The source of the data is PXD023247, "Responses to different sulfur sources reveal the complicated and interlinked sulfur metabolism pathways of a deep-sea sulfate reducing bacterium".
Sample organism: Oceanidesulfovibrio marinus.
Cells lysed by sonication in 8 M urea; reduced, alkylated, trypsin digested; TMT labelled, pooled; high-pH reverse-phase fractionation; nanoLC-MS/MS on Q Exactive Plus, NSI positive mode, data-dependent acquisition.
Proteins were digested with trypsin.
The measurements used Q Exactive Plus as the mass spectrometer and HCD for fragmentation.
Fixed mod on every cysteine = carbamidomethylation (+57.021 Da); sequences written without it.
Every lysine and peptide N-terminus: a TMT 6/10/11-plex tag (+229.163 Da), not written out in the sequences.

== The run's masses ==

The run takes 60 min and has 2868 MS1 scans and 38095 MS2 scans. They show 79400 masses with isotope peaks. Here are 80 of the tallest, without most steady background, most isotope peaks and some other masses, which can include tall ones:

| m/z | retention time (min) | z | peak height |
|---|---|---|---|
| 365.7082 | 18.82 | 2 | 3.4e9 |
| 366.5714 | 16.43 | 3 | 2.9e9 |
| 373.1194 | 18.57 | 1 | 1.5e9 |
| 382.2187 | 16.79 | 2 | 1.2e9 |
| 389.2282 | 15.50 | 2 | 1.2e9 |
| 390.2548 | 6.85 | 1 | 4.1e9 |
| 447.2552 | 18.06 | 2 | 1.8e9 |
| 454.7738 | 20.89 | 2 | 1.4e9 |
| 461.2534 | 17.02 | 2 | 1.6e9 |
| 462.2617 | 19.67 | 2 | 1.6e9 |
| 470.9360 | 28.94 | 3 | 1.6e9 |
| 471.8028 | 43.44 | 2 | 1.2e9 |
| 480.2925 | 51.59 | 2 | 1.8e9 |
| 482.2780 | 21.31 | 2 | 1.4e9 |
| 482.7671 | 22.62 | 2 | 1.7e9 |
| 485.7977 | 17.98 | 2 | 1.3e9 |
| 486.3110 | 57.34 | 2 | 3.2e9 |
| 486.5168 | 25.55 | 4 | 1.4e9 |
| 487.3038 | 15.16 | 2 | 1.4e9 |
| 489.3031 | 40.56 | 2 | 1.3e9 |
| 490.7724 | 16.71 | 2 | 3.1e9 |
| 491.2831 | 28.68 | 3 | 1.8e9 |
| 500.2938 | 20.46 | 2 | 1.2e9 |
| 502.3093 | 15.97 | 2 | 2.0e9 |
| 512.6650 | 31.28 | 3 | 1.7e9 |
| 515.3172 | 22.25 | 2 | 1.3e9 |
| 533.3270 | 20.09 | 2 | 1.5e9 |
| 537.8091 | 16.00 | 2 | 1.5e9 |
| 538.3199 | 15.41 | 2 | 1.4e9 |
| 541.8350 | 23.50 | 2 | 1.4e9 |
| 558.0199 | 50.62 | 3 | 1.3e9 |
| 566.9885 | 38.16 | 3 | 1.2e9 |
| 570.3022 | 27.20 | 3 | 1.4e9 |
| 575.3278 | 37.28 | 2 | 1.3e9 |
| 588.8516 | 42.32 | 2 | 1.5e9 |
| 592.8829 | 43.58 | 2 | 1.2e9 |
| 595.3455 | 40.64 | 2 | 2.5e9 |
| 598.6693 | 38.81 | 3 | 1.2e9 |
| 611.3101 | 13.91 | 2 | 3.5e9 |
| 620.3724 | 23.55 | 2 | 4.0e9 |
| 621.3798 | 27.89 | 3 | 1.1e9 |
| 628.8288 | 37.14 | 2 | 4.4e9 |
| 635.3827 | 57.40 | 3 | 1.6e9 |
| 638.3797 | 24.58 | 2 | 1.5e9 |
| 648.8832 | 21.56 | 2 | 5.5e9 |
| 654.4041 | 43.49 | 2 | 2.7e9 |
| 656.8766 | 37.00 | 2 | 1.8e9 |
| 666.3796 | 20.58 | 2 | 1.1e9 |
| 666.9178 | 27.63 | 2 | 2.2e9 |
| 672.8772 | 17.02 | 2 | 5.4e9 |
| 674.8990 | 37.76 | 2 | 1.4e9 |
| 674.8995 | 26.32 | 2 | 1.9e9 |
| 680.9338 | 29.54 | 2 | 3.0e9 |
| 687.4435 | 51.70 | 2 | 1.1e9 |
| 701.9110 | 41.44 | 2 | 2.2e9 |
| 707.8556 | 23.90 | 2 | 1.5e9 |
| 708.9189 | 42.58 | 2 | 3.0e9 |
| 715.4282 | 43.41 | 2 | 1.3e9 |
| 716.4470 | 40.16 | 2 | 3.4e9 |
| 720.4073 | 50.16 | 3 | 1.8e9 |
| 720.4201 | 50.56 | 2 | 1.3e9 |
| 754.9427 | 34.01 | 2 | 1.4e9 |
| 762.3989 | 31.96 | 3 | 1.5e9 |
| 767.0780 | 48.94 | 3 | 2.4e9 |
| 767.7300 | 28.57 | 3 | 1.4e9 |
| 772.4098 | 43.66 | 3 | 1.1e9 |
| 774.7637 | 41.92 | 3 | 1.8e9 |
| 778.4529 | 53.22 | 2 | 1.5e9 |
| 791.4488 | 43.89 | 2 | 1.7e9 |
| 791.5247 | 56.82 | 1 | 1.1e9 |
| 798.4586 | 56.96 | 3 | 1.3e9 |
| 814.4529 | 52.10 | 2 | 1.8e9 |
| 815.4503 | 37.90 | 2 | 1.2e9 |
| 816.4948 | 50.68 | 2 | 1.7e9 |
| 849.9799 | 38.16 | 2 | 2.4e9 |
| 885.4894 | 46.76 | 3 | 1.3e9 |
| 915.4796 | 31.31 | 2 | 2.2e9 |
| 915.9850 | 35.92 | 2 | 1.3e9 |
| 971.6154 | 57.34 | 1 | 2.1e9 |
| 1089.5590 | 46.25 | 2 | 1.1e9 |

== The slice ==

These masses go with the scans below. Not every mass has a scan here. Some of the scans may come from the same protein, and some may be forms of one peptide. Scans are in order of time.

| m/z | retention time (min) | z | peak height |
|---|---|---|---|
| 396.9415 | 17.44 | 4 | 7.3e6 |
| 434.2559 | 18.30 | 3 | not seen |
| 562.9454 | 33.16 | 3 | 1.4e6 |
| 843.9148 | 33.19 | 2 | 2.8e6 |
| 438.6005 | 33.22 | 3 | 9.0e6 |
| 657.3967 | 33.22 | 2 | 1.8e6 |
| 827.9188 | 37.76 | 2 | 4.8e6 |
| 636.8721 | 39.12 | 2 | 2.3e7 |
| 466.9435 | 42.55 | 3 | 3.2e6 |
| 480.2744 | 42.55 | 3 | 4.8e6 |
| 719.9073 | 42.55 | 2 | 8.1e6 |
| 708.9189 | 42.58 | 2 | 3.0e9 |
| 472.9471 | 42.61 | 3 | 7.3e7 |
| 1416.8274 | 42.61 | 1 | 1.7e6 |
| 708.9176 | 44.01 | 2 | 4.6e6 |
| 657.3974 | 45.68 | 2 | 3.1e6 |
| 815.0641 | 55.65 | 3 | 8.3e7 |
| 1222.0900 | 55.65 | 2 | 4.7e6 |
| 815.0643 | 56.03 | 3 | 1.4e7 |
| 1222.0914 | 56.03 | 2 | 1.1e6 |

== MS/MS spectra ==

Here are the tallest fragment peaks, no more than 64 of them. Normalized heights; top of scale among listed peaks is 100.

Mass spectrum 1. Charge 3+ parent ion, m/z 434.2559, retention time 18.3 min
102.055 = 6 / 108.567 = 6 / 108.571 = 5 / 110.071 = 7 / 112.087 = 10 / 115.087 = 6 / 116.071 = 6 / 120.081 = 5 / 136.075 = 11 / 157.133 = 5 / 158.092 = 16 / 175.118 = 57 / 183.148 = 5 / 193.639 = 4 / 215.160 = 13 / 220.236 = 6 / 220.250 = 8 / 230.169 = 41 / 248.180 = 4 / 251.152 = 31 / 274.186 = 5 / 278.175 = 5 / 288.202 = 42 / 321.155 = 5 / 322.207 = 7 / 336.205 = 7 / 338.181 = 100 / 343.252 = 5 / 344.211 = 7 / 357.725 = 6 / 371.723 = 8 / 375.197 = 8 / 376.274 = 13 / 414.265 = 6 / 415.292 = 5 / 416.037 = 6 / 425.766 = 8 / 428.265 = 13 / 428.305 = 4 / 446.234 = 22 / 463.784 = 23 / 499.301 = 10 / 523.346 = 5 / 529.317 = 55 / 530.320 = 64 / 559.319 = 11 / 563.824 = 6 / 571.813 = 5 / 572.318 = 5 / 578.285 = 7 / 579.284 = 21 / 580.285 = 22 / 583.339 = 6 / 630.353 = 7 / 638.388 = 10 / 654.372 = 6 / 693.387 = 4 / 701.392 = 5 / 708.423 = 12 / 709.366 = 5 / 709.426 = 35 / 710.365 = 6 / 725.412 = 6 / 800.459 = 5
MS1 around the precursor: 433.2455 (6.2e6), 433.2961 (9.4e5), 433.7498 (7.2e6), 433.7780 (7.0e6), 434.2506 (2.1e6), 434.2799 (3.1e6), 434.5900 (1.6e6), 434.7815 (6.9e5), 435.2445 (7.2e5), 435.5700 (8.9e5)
Call: RDVAALAAER [high]
Fragment ions: 102.055 is imm(E), 112.087 is imm(R-NH3), 158.092 is y1-NH3+, 175.118 is y1+, 193.639 is b1++, 230.169 is tag ion, 251.152 is b2++, 336.205 is b4++, 371.723 is b5++, 375.197 is y3+, 428.265 is b6++, 446.234 is y4+, 463.784 is b7++, 499.301 is b8++, 559.319 is y5+, 563.824 is b9++, 583.339 is b3-NH3+, 630.353 is y6+, 654.372 is b4-NH3+, 701.392 is y7+, 725.412 is b5-NH3+, 800.459 is y8+

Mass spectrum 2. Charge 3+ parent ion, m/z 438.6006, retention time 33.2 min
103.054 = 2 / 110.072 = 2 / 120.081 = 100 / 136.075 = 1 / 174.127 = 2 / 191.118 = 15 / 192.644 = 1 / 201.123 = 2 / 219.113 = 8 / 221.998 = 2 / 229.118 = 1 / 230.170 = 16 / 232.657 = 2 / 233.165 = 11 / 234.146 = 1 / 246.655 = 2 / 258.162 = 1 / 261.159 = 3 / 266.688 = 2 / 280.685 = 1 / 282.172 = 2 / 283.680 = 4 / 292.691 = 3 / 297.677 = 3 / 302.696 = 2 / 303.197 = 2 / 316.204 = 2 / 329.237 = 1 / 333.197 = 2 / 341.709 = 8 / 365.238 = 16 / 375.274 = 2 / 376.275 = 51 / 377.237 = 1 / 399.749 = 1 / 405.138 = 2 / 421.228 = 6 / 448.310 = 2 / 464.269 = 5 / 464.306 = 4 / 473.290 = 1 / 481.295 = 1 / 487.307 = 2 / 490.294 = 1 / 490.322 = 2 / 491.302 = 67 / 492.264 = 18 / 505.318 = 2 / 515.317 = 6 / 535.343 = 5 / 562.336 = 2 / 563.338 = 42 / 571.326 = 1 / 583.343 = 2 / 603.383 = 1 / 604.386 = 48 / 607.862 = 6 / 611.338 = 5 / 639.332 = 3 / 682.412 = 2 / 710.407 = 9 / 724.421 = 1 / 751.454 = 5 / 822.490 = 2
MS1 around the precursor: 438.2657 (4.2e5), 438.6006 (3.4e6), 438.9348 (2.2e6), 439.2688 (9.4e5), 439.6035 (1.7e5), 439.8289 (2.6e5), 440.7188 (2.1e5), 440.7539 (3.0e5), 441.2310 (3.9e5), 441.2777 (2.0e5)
Call: VYAFLDK [high]
Fragment ions: 120.081 is imm(F), 136.075 is imm(Y), 191.118 is int(AF-CO), 201.123 is int(LD-CO), 219.113 is int(AF), 229.118 is int(LD), 230.170 is tag ion, 233.165 is int(FL-CO), 261.159 is int(FL), 302.696 is y3++, 329.237 is b1+, 376.275 is y1+, 464.306 is a2+, 473.290 is y2-H2O+, 491.302 is y2+, 535.343 is a3+, 563.338 is b3+, 604.386 is y3+, 682.412 is a4+, 710.407 is b4+, 751.454 is y4+, 822.490 is y5+

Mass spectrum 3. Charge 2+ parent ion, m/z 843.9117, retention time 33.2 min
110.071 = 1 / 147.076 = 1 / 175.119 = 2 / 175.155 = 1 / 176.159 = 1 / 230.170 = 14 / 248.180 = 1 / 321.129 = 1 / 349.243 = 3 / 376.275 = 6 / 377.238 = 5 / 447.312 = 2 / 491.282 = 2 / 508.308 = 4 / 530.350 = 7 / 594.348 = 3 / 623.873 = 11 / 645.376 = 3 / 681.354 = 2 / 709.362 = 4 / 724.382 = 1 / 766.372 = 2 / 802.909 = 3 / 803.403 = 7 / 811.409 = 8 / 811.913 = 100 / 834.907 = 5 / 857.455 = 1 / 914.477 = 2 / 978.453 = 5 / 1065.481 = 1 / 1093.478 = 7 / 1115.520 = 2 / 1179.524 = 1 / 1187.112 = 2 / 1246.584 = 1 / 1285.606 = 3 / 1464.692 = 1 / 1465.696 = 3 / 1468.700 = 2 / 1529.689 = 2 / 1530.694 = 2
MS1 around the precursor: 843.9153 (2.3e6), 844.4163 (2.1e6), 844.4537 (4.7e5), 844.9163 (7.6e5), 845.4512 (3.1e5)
Call: FNW[Dioxidation]GPDDM[Oxidation]AK [fairly high]
Fragment ions: 230.170 is tag ion, 349.243 is a1+, 376.275 is y1+, 377.238 is b1+, 447.312 is y2+, 491.282 is b2+, 530.350 is y3-CH4SO+, 594.348 is y3+, 645.376 is y4-CH4SO+, 681.354 is a3+, 766.372 is b4+, 811.913 is precursor-CH4SO++, 834.907 is precursor-H2O++, 857.455 is y6-CH4SO+, 914.477 is y7-CH4SO+, 978.453 is b6+, 1065.481 is a7+, 1093.478 is b7+, 1179.524 is y8-NH3+, 1246.584 is y9-CH4SO+

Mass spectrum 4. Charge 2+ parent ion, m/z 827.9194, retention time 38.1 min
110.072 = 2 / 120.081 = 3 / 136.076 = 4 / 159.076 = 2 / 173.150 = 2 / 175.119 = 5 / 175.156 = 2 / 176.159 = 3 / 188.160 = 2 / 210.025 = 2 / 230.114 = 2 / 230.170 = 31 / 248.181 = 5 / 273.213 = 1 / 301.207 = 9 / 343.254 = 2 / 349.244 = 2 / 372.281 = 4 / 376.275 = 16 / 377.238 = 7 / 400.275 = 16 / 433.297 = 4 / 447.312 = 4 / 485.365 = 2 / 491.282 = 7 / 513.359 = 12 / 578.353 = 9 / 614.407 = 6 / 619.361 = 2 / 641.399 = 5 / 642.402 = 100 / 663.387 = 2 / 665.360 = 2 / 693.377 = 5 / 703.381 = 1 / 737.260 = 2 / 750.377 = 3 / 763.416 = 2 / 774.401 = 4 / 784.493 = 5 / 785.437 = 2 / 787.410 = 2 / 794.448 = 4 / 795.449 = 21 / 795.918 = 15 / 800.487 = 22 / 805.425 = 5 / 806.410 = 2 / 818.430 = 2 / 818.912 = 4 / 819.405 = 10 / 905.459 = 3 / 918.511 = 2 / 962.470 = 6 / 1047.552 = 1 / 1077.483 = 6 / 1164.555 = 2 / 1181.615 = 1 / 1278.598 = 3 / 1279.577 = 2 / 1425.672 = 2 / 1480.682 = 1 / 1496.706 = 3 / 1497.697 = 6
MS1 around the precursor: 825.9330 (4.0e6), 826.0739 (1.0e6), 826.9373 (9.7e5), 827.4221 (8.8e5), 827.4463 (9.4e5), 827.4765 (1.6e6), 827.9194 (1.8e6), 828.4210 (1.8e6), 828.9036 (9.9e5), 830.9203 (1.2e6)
Relative to scan 3, the neutral mass is about 31.98 Da lighter. The peaks in common include scan 3's b1+, b2+, y1+ and y2+.
Call: FNW[Oxidation]GPDDMAK [high]
Fragment ions: 120.081 is imm(F), 230.170 is tag ion, 349.244 is a1+, 376.275 is y1+, 377.238 is b1+, 447.312 is y2+, 491.282 is b2+, 578.353 is y3+, 665.360 is a3+, 693.377 is y4+, 750.377 is b4+, 818.912 is precursor-H2O++, 819.405 is precursor-NH3++, 905.459 is y6+, 1077.483 is b7+, 1164.555 is y8+, 1278.598 is y9+

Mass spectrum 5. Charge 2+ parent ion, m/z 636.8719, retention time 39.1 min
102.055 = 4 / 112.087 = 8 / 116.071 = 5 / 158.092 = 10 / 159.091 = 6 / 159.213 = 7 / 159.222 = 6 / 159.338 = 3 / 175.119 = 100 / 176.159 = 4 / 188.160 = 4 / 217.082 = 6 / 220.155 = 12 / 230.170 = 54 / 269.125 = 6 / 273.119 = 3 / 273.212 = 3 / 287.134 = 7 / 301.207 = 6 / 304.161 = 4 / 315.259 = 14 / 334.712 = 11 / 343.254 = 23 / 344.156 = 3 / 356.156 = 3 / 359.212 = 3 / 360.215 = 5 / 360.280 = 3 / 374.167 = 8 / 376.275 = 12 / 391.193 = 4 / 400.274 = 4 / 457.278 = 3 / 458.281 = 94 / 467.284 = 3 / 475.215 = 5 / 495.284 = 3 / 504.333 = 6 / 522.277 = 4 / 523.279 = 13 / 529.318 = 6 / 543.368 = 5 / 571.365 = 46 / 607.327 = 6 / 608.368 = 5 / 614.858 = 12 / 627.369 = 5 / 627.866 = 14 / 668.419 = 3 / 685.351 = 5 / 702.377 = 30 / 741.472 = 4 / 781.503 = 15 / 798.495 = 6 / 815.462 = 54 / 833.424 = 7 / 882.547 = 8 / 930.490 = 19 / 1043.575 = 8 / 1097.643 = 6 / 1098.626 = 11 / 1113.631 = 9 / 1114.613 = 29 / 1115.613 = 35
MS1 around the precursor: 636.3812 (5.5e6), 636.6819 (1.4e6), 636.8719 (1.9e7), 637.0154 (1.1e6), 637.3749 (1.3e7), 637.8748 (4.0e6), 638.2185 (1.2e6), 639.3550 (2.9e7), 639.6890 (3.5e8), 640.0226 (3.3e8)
Call: LDIPLTSER [high]
Fragment ions: 102.055 is imm(E), 112.087 is imm(R-NH3), 158.092 is y1-NH3+, 175.119 is y1+, 217.082 is int(SE), 230.170 is tag ion, 287.134 is y2-NH3+, 304.161 is y2+, 315.259 is a1+, 343.254 is b1+, 374.167 is y3-NH3+, 391.193 is y3+, 458.281 is b2+, 475.215 is y4-NH3+, 543.368 is a3+, 571.365 is b3+, 627.866 is precursor-H2O++, 668.419 is b4+, 685.351 is y6-NH3+, 702.377 is y6+, 781.503 is b5+, 815.462 is y7+, 882.547 is b6+, 930.490 is y8+, 1098.626 is b8+

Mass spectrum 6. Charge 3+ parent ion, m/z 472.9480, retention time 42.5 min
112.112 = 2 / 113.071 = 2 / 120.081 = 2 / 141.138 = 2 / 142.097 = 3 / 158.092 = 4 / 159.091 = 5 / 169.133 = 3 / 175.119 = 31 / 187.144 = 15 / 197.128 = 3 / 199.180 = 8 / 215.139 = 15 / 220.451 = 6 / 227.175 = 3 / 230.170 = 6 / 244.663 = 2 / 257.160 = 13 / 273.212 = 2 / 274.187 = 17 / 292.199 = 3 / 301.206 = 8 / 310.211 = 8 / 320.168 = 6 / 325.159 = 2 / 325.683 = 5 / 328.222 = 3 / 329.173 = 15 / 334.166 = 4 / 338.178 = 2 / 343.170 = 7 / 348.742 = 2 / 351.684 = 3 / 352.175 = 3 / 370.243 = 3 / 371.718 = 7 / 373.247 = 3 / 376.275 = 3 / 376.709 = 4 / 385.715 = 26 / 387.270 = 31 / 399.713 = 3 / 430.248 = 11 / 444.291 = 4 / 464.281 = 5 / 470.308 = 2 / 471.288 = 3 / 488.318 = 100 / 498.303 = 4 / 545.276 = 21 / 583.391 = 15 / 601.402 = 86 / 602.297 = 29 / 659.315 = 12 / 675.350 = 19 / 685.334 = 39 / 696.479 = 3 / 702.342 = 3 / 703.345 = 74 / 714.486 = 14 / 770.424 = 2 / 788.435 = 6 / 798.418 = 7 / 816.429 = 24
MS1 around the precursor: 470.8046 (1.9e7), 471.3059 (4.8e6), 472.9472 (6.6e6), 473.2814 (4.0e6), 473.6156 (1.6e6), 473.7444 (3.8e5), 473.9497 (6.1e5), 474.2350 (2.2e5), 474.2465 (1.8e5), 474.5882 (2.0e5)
Call: AEDGTILTLVR [high]
Fragment ions: 158.092 is y1-NH3+, 175.119 is y1+, 187.144 is int(TI-CO), 197.128 is int(TI-H2O), 199.180 is int(IL-CO), 215.139 is int(TI), 227.175 is int(IL), 230.170 is tag ion, 244.663 is y4++, 257.160 is y2-NH3+, 273.212 is a1+, 274.187 is y2+, 292.199 is y5-H2O++, 301.206 is b1+, 310.211 is int(TIL-H2O), 328.222 is int(TIL), 348.742 is y6-H2O++, 370.243 is y3-NH3+, 387.270 is y3+, 430.248 is b2+, 470.308 is y4-H2O+, 471.288 is y4-NH3+, 488.318 is y4+, 545.276 is b3+, 583.391 is y5-H2O+, 601.402 is y5+, 602.297 is b4+, 675.350 is a5+, 685.334 is b5-H2O+, 696.479 is y6-H2O+, 703.345 is b5+, 714.486 is y6+, 788.435 is a6+, 798.418 is b6-H2O+, 816.429 is b6+

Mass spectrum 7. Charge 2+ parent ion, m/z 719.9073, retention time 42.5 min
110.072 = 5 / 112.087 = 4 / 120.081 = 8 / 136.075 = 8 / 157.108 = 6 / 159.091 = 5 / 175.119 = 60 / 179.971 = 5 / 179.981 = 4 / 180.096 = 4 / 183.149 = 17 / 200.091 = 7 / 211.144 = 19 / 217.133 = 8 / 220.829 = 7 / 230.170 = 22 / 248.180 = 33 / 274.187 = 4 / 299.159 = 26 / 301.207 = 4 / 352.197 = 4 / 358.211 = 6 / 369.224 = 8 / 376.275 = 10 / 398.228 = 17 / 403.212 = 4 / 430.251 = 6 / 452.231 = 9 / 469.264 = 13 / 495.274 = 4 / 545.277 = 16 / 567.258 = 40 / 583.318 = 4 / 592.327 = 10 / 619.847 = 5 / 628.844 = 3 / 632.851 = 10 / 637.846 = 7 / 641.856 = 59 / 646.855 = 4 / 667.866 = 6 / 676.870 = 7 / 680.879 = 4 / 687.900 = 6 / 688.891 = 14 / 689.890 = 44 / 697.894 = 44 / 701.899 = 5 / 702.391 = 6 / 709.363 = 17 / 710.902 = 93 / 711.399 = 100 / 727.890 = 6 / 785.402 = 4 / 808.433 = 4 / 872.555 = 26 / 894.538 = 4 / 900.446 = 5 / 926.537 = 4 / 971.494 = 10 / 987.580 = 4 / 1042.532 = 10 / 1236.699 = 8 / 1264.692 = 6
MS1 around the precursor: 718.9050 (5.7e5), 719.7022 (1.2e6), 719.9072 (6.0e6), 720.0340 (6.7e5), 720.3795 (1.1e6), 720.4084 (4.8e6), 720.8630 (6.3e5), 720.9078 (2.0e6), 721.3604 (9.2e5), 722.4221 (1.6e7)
Relative to scan 6, this peptide measures about 21.98 Da heavier. Shared peaks include scan 6's b1+, y1+ and y2+. Shifted by that mass: that scan's b2+ to 452.231, b3+ to 567.258.
Call: AEDGTILTLVR with a sodium ion in place of a proton (+21.982 Da); the site is not settled [fairly high]
Fragment ions: 112.087 is imm(R-NH3), 157.108 is y1-H2O+, 175.119 is y1+, 230.170 is tag ion, 274.187 is y2+, 301.207 is b1+, 452.231 is b2+, 567.258 is b3+, 710.902 is precursor-H2O++, 711.399 is precursor-NH3++, 872.555 is y8+, 987.580 is y9+, 1236.699 is a10+, 1264.692 is b10+

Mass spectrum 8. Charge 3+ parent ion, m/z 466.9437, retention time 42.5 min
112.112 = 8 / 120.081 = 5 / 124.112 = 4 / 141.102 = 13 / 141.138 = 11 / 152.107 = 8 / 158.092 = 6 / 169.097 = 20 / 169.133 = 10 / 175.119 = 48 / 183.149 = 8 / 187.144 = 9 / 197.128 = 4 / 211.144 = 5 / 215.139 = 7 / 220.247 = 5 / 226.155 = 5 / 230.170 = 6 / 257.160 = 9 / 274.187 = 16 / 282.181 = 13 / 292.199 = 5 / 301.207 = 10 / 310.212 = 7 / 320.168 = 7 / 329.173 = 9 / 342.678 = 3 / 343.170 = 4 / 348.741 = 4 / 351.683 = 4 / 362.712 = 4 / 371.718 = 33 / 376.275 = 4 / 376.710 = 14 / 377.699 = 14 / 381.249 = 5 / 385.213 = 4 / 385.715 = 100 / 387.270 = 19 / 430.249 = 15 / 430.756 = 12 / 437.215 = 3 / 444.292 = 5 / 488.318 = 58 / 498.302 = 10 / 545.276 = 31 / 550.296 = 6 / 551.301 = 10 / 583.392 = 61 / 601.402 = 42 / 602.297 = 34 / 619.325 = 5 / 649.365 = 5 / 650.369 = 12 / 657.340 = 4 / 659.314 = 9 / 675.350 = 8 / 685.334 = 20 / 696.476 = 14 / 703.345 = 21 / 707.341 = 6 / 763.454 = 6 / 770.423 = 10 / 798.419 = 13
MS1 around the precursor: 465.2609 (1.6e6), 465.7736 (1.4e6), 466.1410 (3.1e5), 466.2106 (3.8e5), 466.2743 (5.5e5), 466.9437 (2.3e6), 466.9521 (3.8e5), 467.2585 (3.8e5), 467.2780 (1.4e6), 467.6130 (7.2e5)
Call: no confident match

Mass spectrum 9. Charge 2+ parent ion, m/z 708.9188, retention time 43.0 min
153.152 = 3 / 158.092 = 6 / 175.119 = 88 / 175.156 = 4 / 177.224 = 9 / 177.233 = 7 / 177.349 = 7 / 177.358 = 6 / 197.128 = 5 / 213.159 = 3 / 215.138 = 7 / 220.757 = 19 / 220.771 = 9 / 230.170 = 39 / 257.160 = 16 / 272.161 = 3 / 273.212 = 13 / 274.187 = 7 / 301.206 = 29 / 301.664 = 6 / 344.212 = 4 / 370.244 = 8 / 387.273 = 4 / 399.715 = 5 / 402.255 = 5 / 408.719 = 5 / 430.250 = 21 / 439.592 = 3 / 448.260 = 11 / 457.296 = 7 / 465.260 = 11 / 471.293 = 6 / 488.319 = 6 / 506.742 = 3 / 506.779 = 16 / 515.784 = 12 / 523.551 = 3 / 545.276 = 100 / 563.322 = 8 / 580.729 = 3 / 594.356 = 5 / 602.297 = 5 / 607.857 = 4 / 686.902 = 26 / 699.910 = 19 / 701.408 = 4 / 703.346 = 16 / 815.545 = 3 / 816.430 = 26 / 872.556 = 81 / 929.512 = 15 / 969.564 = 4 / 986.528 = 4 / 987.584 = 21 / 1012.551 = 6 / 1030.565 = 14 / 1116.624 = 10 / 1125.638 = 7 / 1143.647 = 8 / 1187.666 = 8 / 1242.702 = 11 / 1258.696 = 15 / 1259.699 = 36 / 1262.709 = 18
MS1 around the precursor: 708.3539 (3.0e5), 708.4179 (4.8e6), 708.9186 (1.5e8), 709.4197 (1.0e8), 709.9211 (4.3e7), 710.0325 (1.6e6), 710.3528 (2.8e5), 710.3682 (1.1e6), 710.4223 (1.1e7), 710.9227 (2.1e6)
The same neutral mass as scan 6, in a different charge state and at about the same time. The peaks in common include that scan's b3+, b4+, b5+, b6+, y1+, y2+, y3+ and y4+.
Call: AEDGTILTLVR [high]
Fragment ions: 158.092 is y1-NH3+, 175.119 is y1+, 197.128 is int(TI-H2O), 213.159 is int(LV), 215.138 is int(TI), 230.170 is tag ion, 257.160 is y2-NH3+, 272.161 is int(GTI), 273.212 is a1+, 274.187 is y2+, 301.206 is b1+, 370.244 is y3-NH3+, 387.273 is y3+, 402.255 is a2+, 430.250 is b2+, 471.293 is y4-NH3+, 488.319 is y4+, 545.276 is b3+, 602.297 is b4+, 699.910 is precursor-H2O++, 703.346 is b5+, 816.430 is b6+, 872.556 is y8+, 929.512 is b7+, 969.564 is y9-H2O+, 987.584 is y9+, 1012.551 is b8-H2O+, 1030.565 is b8+, 1116.624 is y10+, 1125.638 is b9-H2O+, 1143.647 is b9+, 1242.702 is b10+

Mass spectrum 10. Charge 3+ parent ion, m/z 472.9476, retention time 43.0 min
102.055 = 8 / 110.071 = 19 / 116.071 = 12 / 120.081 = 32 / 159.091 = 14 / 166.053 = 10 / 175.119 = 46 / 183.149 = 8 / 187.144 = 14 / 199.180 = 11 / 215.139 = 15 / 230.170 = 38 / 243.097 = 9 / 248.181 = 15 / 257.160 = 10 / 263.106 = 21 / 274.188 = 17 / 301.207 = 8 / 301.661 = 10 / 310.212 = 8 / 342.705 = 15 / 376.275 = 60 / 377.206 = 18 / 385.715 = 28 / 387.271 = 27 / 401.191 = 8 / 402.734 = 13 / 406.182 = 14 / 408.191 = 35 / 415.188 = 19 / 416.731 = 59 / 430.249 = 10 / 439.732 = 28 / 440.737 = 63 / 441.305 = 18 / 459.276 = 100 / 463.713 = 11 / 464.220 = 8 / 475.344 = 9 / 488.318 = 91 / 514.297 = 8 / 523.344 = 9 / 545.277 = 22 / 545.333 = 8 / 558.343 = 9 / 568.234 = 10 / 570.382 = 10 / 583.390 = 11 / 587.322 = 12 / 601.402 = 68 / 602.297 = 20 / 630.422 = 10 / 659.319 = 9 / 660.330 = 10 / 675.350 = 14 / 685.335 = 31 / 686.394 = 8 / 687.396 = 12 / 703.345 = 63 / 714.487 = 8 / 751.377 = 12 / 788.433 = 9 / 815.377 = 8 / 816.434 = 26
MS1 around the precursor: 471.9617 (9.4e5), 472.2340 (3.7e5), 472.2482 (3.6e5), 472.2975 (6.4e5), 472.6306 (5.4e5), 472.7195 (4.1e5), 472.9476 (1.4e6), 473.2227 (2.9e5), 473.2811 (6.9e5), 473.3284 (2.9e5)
Same precursor as scan 6. Recurring here: scan 6's b5+, b6+, y1+, y2+, y3+, y4+, y5+ and y6+.
Call: AEDGTILTLVR [high]
Fragment ions: 102.055 is imm(E), 175.119 is y1+, 230.170 is tag ion, 257.160 is y2-NH3+, 274.188 is y2+, 301.207 is b1+, 387.271 is y3+, 430.249 is b2+, 441.305 is int(ILTL), 488.318 is y4+, 545.277 is b3+, 583.390 is y5-H2O+, 601.402 is y5+, 602.297 is b4+, 675.350 is a5+, 685.335 is b5-H2O+, 703.345 is b5+, 714.487 is y6+, 788.433 is a6+, 816.434 is b6+

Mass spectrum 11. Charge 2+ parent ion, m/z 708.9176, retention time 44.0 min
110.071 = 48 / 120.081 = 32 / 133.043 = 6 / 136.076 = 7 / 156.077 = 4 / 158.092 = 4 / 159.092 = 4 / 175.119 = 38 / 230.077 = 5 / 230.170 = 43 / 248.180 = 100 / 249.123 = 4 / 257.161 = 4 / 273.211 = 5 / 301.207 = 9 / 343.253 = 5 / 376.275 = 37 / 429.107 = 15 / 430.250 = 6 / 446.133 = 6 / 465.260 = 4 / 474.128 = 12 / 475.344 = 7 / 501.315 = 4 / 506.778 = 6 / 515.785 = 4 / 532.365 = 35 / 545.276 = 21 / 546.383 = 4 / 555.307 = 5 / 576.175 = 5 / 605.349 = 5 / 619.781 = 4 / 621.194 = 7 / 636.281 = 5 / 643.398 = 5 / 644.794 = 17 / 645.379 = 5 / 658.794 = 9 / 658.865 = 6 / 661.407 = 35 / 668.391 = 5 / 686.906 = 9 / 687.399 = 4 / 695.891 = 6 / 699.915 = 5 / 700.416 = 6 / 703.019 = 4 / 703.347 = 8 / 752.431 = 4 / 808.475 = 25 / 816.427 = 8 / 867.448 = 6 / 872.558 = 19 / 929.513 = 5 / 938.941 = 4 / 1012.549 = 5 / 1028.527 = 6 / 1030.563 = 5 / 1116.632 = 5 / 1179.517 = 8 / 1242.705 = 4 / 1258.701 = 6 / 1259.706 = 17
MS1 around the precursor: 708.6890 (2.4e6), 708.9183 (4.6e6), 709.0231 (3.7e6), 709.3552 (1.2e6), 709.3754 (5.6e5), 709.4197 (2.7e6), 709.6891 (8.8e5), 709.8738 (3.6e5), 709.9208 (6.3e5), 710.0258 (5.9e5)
Same neutral mass as scan 10, in a different charge state. Recurring here: that scan's b1+, b2+, b3+, b5+, b6+ and y1+.
Call: AEDGTILTLVR [high]
Fragment ions: 158.092 is y1-NH3+, 175.119 is y1+, 230.170 is tag ion, 257.161 is y2-NH3+, 273.211 is a1+, 301.207 is b1+, 430.250 is b2+, 545.276 is b3+, 699.915 is precursor-H2O++, 700.416 is precursor-H2O++ isotope, 703.347 is b5+, 816.427 is b6+, 872.558 is y8+, 929.513 is b7+, 1012.549 is b8-H2O+, 1030.563 is b8+, 1116.632 is y10+, 1242.705 is b10+

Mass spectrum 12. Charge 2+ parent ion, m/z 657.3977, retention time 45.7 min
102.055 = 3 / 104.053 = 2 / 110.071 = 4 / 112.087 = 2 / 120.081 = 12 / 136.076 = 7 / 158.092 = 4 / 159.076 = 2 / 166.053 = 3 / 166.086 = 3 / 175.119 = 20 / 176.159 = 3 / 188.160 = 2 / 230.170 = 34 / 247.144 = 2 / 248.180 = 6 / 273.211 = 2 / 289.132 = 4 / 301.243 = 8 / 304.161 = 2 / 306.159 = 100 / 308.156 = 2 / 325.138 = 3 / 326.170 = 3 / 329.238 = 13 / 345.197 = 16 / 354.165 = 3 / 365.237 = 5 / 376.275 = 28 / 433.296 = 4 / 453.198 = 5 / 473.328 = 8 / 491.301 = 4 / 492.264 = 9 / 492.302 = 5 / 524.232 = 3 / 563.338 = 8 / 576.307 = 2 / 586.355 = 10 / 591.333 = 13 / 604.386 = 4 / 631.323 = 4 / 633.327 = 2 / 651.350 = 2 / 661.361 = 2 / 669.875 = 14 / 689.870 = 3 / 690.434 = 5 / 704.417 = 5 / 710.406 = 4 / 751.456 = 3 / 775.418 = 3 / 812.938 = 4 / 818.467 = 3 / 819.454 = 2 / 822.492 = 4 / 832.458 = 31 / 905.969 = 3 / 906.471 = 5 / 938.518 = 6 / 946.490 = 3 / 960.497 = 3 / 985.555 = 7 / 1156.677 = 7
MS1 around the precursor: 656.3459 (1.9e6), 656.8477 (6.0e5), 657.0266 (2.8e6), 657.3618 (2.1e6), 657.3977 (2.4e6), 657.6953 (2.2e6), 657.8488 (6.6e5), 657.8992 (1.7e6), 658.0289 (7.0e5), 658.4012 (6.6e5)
The same neutral mass as scan 2, in a different charge state, but 12 min later. Shared peaks include that scan's b1+, b3+, b4+, y1+, y2+, y3+, y4+ and y5+.
Call: VYAFLDK [high]
Fragment ions: 120.081 is imm(F), 136.076 is imm(Y), 230.170 is tag ion, 301.243 is a1+, 329.238 is b1+, 376.275 is y1+, 491.301 is y2+, 492.302 is b2+, 563.338 is b3+, 604.386 is y3+, 710.406 is b4+, 751.456 is y4+, 822.492 is y5+, 938.518 is b6+, 985.555 is y6+

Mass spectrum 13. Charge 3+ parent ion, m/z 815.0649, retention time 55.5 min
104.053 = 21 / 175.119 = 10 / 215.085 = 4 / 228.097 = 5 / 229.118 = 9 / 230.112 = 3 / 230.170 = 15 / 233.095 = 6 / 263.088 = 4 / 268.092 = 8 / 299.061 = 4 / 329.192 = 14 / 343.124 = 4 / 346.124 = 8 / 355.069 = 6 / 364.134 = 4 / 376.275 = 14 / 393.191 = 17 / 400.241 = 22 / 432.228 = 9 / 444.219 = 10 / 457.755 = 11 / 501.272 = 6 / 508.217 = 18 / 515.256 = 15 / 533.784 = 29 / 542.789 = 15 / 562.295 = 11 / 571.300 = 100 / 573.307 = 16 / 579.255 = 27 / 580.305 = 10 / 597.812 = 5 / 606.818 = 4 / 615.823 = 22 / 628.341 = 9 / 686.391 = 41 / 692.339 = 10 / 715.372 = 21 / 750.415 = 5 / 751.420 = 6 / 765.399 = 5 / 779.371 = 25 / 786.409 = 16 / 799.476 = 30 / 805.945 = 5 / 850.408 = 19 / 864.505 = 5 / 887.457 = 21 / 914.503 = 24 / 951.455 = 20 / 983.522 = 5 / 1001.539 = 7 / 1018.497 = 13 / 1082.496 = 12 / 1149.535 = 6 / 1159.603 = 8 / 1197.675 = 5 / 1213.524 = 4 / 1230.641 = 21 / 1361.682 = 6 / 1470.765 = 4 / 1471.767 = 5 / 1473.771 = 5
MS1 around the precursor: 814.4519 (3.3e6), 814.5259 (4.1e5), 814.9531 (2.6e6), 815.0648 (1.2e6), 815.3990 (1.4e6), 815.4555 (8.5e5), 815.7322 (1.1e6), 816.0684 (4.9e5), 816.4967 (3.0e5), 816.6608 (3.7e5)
Call: DLDLIDSTGAMMTASLADAM[Oxidation]R [high]
Fragment ions: 104.053 is imm(M), 175.119 is y1+, 215.085 is int(MT-H2O), 229.118 is int(LD), 230.112 is int(TGA), 230.170 is tag ion, 233.095 is int(MT), 263.088 is int(MM), 329.192 is y3-CH4SO+, 346.124 is int(MMT-H2O), 364.134 is int(MMT), 393.191 is y3+, 444.219 is y4-CH4SO+, 508.217 is y4+, 515.256 is y5-CH4SO+, 573.307 is b3+, 579.255 is y5+, 628.341 is y6-CH4SO+, 686.391 is b4+, 692.339 is y6+, 715.372 is y7-CH4SO+, 779.371 is y7+, 786.409 is y8-CH4SO+, 799.476 is b5+, 850.408 is y8+, 887.457 is y9-CH4SO+, 914.503 is b6+, 951.455 is y9+, 983.522 is b7-H2O+, 1001.539 is b7+, 1018.497 is y10-CH4SO+, 1082.496 is y10+, 1149.535 is y11-CH4SO+, 1159.603 is b9+, 1230.641 is b10+, 1361.682 is b11+

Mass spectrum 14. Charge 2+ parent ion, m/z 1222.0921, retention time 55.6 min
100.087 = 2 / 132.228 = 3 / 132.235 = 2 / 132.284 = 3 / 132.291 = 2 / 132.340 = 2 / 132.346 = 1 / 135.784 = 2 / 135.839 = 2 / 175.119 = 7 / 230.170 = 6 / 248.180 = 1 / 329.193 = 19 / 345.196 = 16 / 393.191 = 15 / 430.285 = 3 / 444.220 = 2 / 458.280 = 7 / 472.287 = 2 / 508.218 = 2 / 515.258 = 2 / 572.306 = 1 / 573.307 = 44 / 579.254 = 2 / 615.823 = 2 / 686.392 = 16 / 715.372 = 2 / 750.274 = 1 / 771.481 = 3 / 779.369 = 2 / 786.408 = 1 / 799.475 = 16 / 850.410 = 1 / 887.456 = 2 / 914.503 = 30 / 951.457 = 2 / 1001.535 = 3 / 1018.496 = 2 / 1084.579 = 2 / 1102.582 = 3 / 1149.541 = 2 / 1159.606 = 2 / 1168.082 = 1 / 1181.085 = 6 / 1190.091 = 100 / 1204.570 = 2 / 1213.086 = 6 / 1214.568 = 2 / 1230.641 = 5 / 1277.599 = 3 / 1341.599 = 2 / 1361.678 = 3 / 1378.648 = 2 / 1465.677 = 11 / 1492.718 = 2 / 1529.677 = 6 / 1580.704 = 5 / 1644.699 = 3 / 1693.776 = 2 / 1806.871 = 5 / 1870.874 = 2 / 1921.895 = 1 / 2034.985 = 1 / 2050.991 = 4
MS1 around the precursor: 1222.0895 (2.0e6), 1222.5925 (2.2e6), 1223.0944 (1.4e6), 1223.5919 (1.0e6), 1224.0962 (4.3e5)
The same neutral mass as scan 13, in a different charge state and at about the same time. The peaks in common include that scan's b11+, y1+, y3+, y4+, y5+, y7+, y8+ and y9+.
Call: DLDLIDSTGAMMTASLADAM[Oxidation]R [high]
Fragment ions: 175.119 is y1+, 230.170 is tag ion, 329.193 is y3-CH4SO+, 345.196 is b1+, 393.191 is y3+, 430.285 is a2+, 444.220 is y4-CH4SO+, 458.280 is b2+, 508.218 is y4+, 515.258 is y5-CH4SO+, 573.307 is b3+, 579.254 is y5+, 686.392 is b4+, 715.372 is y7-CH4SO+, 771.481 is a5+, 779.369 is y7+, 786.408 is y8-CH4SO+, 799.475 is b5+, 850.410 is y8+, 887.456 is y9-CH4SO+, 914.503 is b6+, 951.457 is y9+, 1001.535 is b7+, 1018.496 is y10-CH4SO+, 1084.579 is b8-H2O+, 1102.582 is b8+, 1149.541 is y11-CH4SO+, 1159.606 is b9+, 1190.091 is precursor-CH4SO++, 1213.086 is precursor-H2O++, 1230.641 is b10+, 1277.599 is y13-CH4SO+, 1341.599 is y13+, 1361.678 is b11+, 1378.648 is y14-CH4SO+, 1465.677 is y15-CH4SO+, 1492.718 is b12+, 1529.677 is y15+, 1580.704 is y16-CH4SO+, 1644.699 is y16+, 1693.776 is y17-CH4SO+, 1806.871 is y18-CH4SO+, 1870.874 is y18+, 1921.895 is y19-CH4SO+, 2034.985 is y20-CH4SO+, 2050.991 is b18+

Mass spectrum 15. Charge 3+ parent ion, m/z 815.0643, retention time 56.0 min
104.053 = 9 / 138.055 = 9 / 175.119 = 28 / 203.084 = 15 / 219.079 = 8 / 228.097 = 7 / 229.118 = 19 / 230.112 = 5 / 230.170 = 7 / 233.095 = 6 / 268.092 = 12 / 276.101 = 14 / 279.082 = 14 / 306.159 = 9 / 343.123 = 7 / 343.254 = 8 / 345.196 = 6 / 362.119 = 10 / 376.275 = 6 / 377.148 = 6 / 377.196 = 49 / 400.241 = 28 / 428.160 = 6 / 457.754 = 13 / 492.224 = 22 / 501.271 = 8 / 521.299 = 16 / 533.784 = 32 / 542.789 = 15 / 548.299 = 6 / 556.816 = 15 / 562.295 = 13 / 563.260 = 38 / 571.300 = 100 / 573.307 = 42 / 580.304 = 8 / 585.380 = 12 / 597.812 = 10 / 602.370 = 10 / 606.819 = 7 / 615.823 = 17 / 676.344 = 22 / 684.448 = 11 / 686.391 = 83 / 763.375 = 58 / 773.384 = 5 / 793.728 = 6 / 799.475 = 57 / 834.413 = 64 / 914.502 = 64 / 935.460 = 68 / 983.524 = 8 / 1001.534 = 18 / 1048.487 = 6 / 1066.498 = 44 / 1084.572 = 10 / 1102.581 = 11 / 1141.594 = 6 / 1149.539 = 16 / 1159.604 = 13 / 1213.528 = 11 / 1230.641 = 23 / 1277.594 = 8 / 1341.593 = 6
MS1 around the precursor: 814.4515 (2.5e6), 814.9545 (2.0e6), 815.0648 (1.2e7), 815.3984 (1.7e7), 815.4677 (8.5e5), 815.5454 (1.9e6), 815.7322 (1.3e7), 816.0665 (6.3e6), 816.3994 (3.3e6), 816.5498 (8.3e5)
Same neutral mass as scan 14, in a different charge state and at about the same time. A modification may sit on another residue here, which would move the fragments between the two sites. Recurring here: scan 14's b5+, b6+, b7+, b8+, b9+, b10+, y1+ and y13+.
Call: DLDLIDSTGAM[Oxidation]MTASLADAMR [high]
Fragment ions: 104.053 is imm(M), 175.119 is y1+, 203.084 is int(AM), 219.079 is int(AM[Oxidation]), 229.118 is int(LD), 230.112 is int(TGA), 230.170 is tag ion, 233.095 is int(MT), 276.101 is int(GAM[Oxidation]), 279.082 is int(M[Oxidation]M), 306.159 is y2+, 345.196 is b1+, 377.148 is int(TGAM[Oxidation]), 377.196 is y3+, 492.224 is y4+, 563.260 is y5+, 573.307 is b3+, 676.344 is y6+, 686.391 is b4+, 763.375 is y7+, 793.728 is precursor-CH4SO+++, 799.475 is b5+, 834.413 is y8+, 914.502 is b6+, 935.460 is y9+, 983.524 is b7-H2O+, 1001.534 is b7+, 1048.487 is y10-H2O+, 1066.498 is y10+, 1084.572 is b8-H2O+, 1102.581 is b8+, 1141.594 is b9-H2O+, 1149.539 is y11-CH4SO+, 1159.604 is b9+, 1213.528 is y11+, 1230.641 is b10+, 1277.594 is y13-CH4SO+, 1341.593 is y13+

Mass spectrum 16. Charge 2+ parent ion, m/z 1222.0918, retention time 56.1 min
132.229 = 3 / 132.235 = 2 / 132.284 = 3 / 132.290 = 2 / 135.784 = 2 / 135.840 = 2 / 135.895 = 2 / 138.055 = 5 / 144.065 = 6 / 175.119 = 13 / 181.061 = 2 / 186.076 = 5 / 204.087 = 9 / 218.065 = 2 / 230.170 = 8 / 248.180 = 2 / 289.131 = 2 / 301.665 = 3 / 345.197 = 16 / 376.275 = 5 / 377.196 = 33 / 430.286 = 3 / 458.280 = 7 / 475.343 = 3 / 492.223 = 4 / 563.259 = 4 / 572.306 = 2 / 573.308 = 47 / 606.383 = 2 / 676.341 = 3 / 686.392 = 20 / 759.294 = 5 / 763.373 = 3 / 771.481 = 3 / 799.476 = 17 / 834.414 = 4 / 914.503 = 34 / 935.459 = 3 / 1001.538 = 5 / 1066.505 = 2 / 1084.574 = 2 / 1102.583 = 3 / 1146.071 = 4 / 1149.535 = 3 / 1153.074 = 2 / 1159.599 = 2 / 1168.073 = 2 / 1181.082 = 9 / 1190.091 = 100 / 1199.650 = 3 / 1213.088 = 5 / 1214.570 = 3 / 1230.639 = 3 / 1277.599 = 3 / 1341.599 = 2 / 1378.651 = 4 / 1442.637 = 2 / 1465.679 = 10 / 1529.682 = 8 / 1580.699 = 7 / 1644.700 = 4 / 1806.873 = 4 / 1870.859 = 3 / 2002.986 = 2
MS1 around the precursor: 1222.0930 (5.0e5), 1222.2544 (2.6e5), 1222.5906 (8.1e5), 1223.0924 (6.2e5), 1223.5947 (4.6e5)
The same precursor as scan 14. A modification may sit on another residue here, which would move the fragments between the two sites. The peaks in common include scan 14's b8+, b9+, b10+, y1+, y13+, y15+, y16+ and y18+.
Call: DLDLIDSTGAM[Oxidation]MTASLADAMR [fairly high]; or DLDLIDSTGAMM[Oxidation]TASLADAMR [very low]
Same sequence; the site is what is uncertain.
Fragment ions (best match): 175.119 is y1+, 230.170 is tag ion, 289.131 is y2-NH3+, 345.197 is b1+, 377.196 is y3+, 430.286 is a2+, 458.280 is b2+, 492.223 is y4+, 563.259 is y5+, 573.308 is b3+, 676.341 is y6+, 686.392 is b4+, 763.373 is y7+, 771.481 is a5+, 799.476 is b5+, 834.414 is y8+, 914.503 is b6+, 935.459 is y9+, 1001.538 is b7+, 1066.505 is y10+, 1084.574 is b8-H2O+, 1102.583 is b8+, 1149.535 is y11-CH4SO+, 1159.599 is b9+, 1190.091 is precursor-CH4SO++, 1213.088 is precursor-H2O++, 1230.639 is b10+, 1277.599 is y13-CH4SO+, 1341.599 is y13+, 1378.651 is y14-CH4SO+, 1442.637 is y14+, 1465.679 is y15-CH4SO+, 1529.682 is y15+, 1580.699 is y16-CH4SO+, 1644.700 is y16+, 1806.873 is y18-CH4SO+, 1870.859 is y18+, 2002.986 is b18-CH4SO+

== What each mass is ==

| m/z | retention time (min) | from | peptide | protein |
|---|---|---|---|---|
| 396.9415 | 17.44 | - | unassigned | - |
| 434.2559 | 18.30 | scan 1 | RDVAALAAER | tilS |
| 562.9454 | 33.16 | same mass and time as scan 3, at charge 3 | FNW[Dioxidation]GPDDM[Oxidation]AK | Glycine betaine ABC transporter substrate-binding protein (A0A6P1ZJF1) |
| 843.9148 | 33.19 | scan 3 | FNW[Dioxidation]GPDDM[Oxidation]AK | Glycine betaine ABC transporter substrate-binding protein (A0A6P1ZJF1) |
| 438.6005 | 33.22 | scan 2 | VYAFLDK | Glycine betaine ABC transporter substrate-binding protein (A0A6P1ZJF1) |
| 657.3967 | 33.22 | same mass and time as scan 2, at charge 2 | VYAFLDK | Glycine betaine ABC transporter substrate-binding protein (A0A6P1ZJF1) |
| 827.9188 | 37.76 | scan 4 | FNW[Oxidation]GPDDMAK | Glycine betaine ABC transporter substrate-binding protein (A0A6P1ZJF1) |
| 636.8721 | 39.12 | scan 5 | LDIPLTSER | tilS |
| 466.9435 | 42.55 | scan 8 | unassigned | - |
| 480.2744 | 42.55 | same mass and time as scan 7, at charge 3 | AEDGTILTLVR and a sodium ion in place of a proton (+21.982 Da), position not fixed by the fragments | Glycine betaine ABC transporter substrate-binding protein (A0A6P1ZJF1) |
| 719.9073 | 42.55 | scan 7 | AEDGTILTLVR, carrying a sodium ion in place of a proton (+21.982 Da) at an undetermined site | Glycine betaine ABC transporter substrate-binding protein (A0A6P1ZJF1) |
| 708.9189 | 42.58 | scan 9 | AEDGTILTLVR | Glycine betaine ABC transporter substrate-binding protein (A0A6P1ZJF1) |
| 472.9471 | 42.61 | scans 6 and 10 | AEDGTILTLVR | Glycine betaine ABC transporter substrate-binding protein (A0A6P1ZJF1) |
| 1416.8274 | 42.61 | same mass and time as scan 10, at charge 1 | AEDGTILTLVR | Glycine betaine ABC transporter substrate-binding protein (A0A6P1ZJF1) |
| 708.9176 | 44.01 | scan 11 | AEDGTILTLVR | Glycine betaine ABC transporter substrate-binding protein (A0A6P1ZJF1) |
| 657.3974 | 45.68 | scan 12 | VYAFLDK | Glycine betaine ABC transporter substrate-binding protein (A0A6P1ZJF1) |
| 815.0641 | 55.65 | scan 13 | DLDLIDSTGAMMTASLADAM[Oxidation]R | Glycine betaine ABC transporter substrate-binding protein (A0A6P1ZJF1) |
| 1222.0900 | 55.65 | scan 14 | DLDLIDSTGAMMTASLADAM[Oxidation]R | Glycine betaine ABC transporter substrate-binding protein (A0A6P1ZJF1) |
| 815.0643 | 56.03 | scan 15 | DLDLIDSTGAM[Oxidation]MTASLADAMR | Glycine betaine ABC transporter substrate-binding protein (A0A6P1ZJF1) |
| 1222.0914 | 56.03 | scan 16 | DLDLIDSTGAM[Oxidation]MTASLADAMR (site uncertain) | Glycine betaine ABC transporter substrate-binding protein (A0A6P1ZJF1) |

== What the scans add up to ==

- Scans 1 and 5: 2 peptides of tRNA(Ile)-lysidine synthase (tilS, A0ABX6NC56). These scans cover residues 98-116 of its 346 residues.
- Scans 2, 3, 4, 6, 7, 9, 10, 11, 12, 13, 14, 15 and 16: 4 peptides of Glycine betaine ABC transporter substrate-binding protein (DQK91_03140, A0A6P1ZJF1). These scans cover residues 162-182, 216-226 and 236-252 of its 283 residues.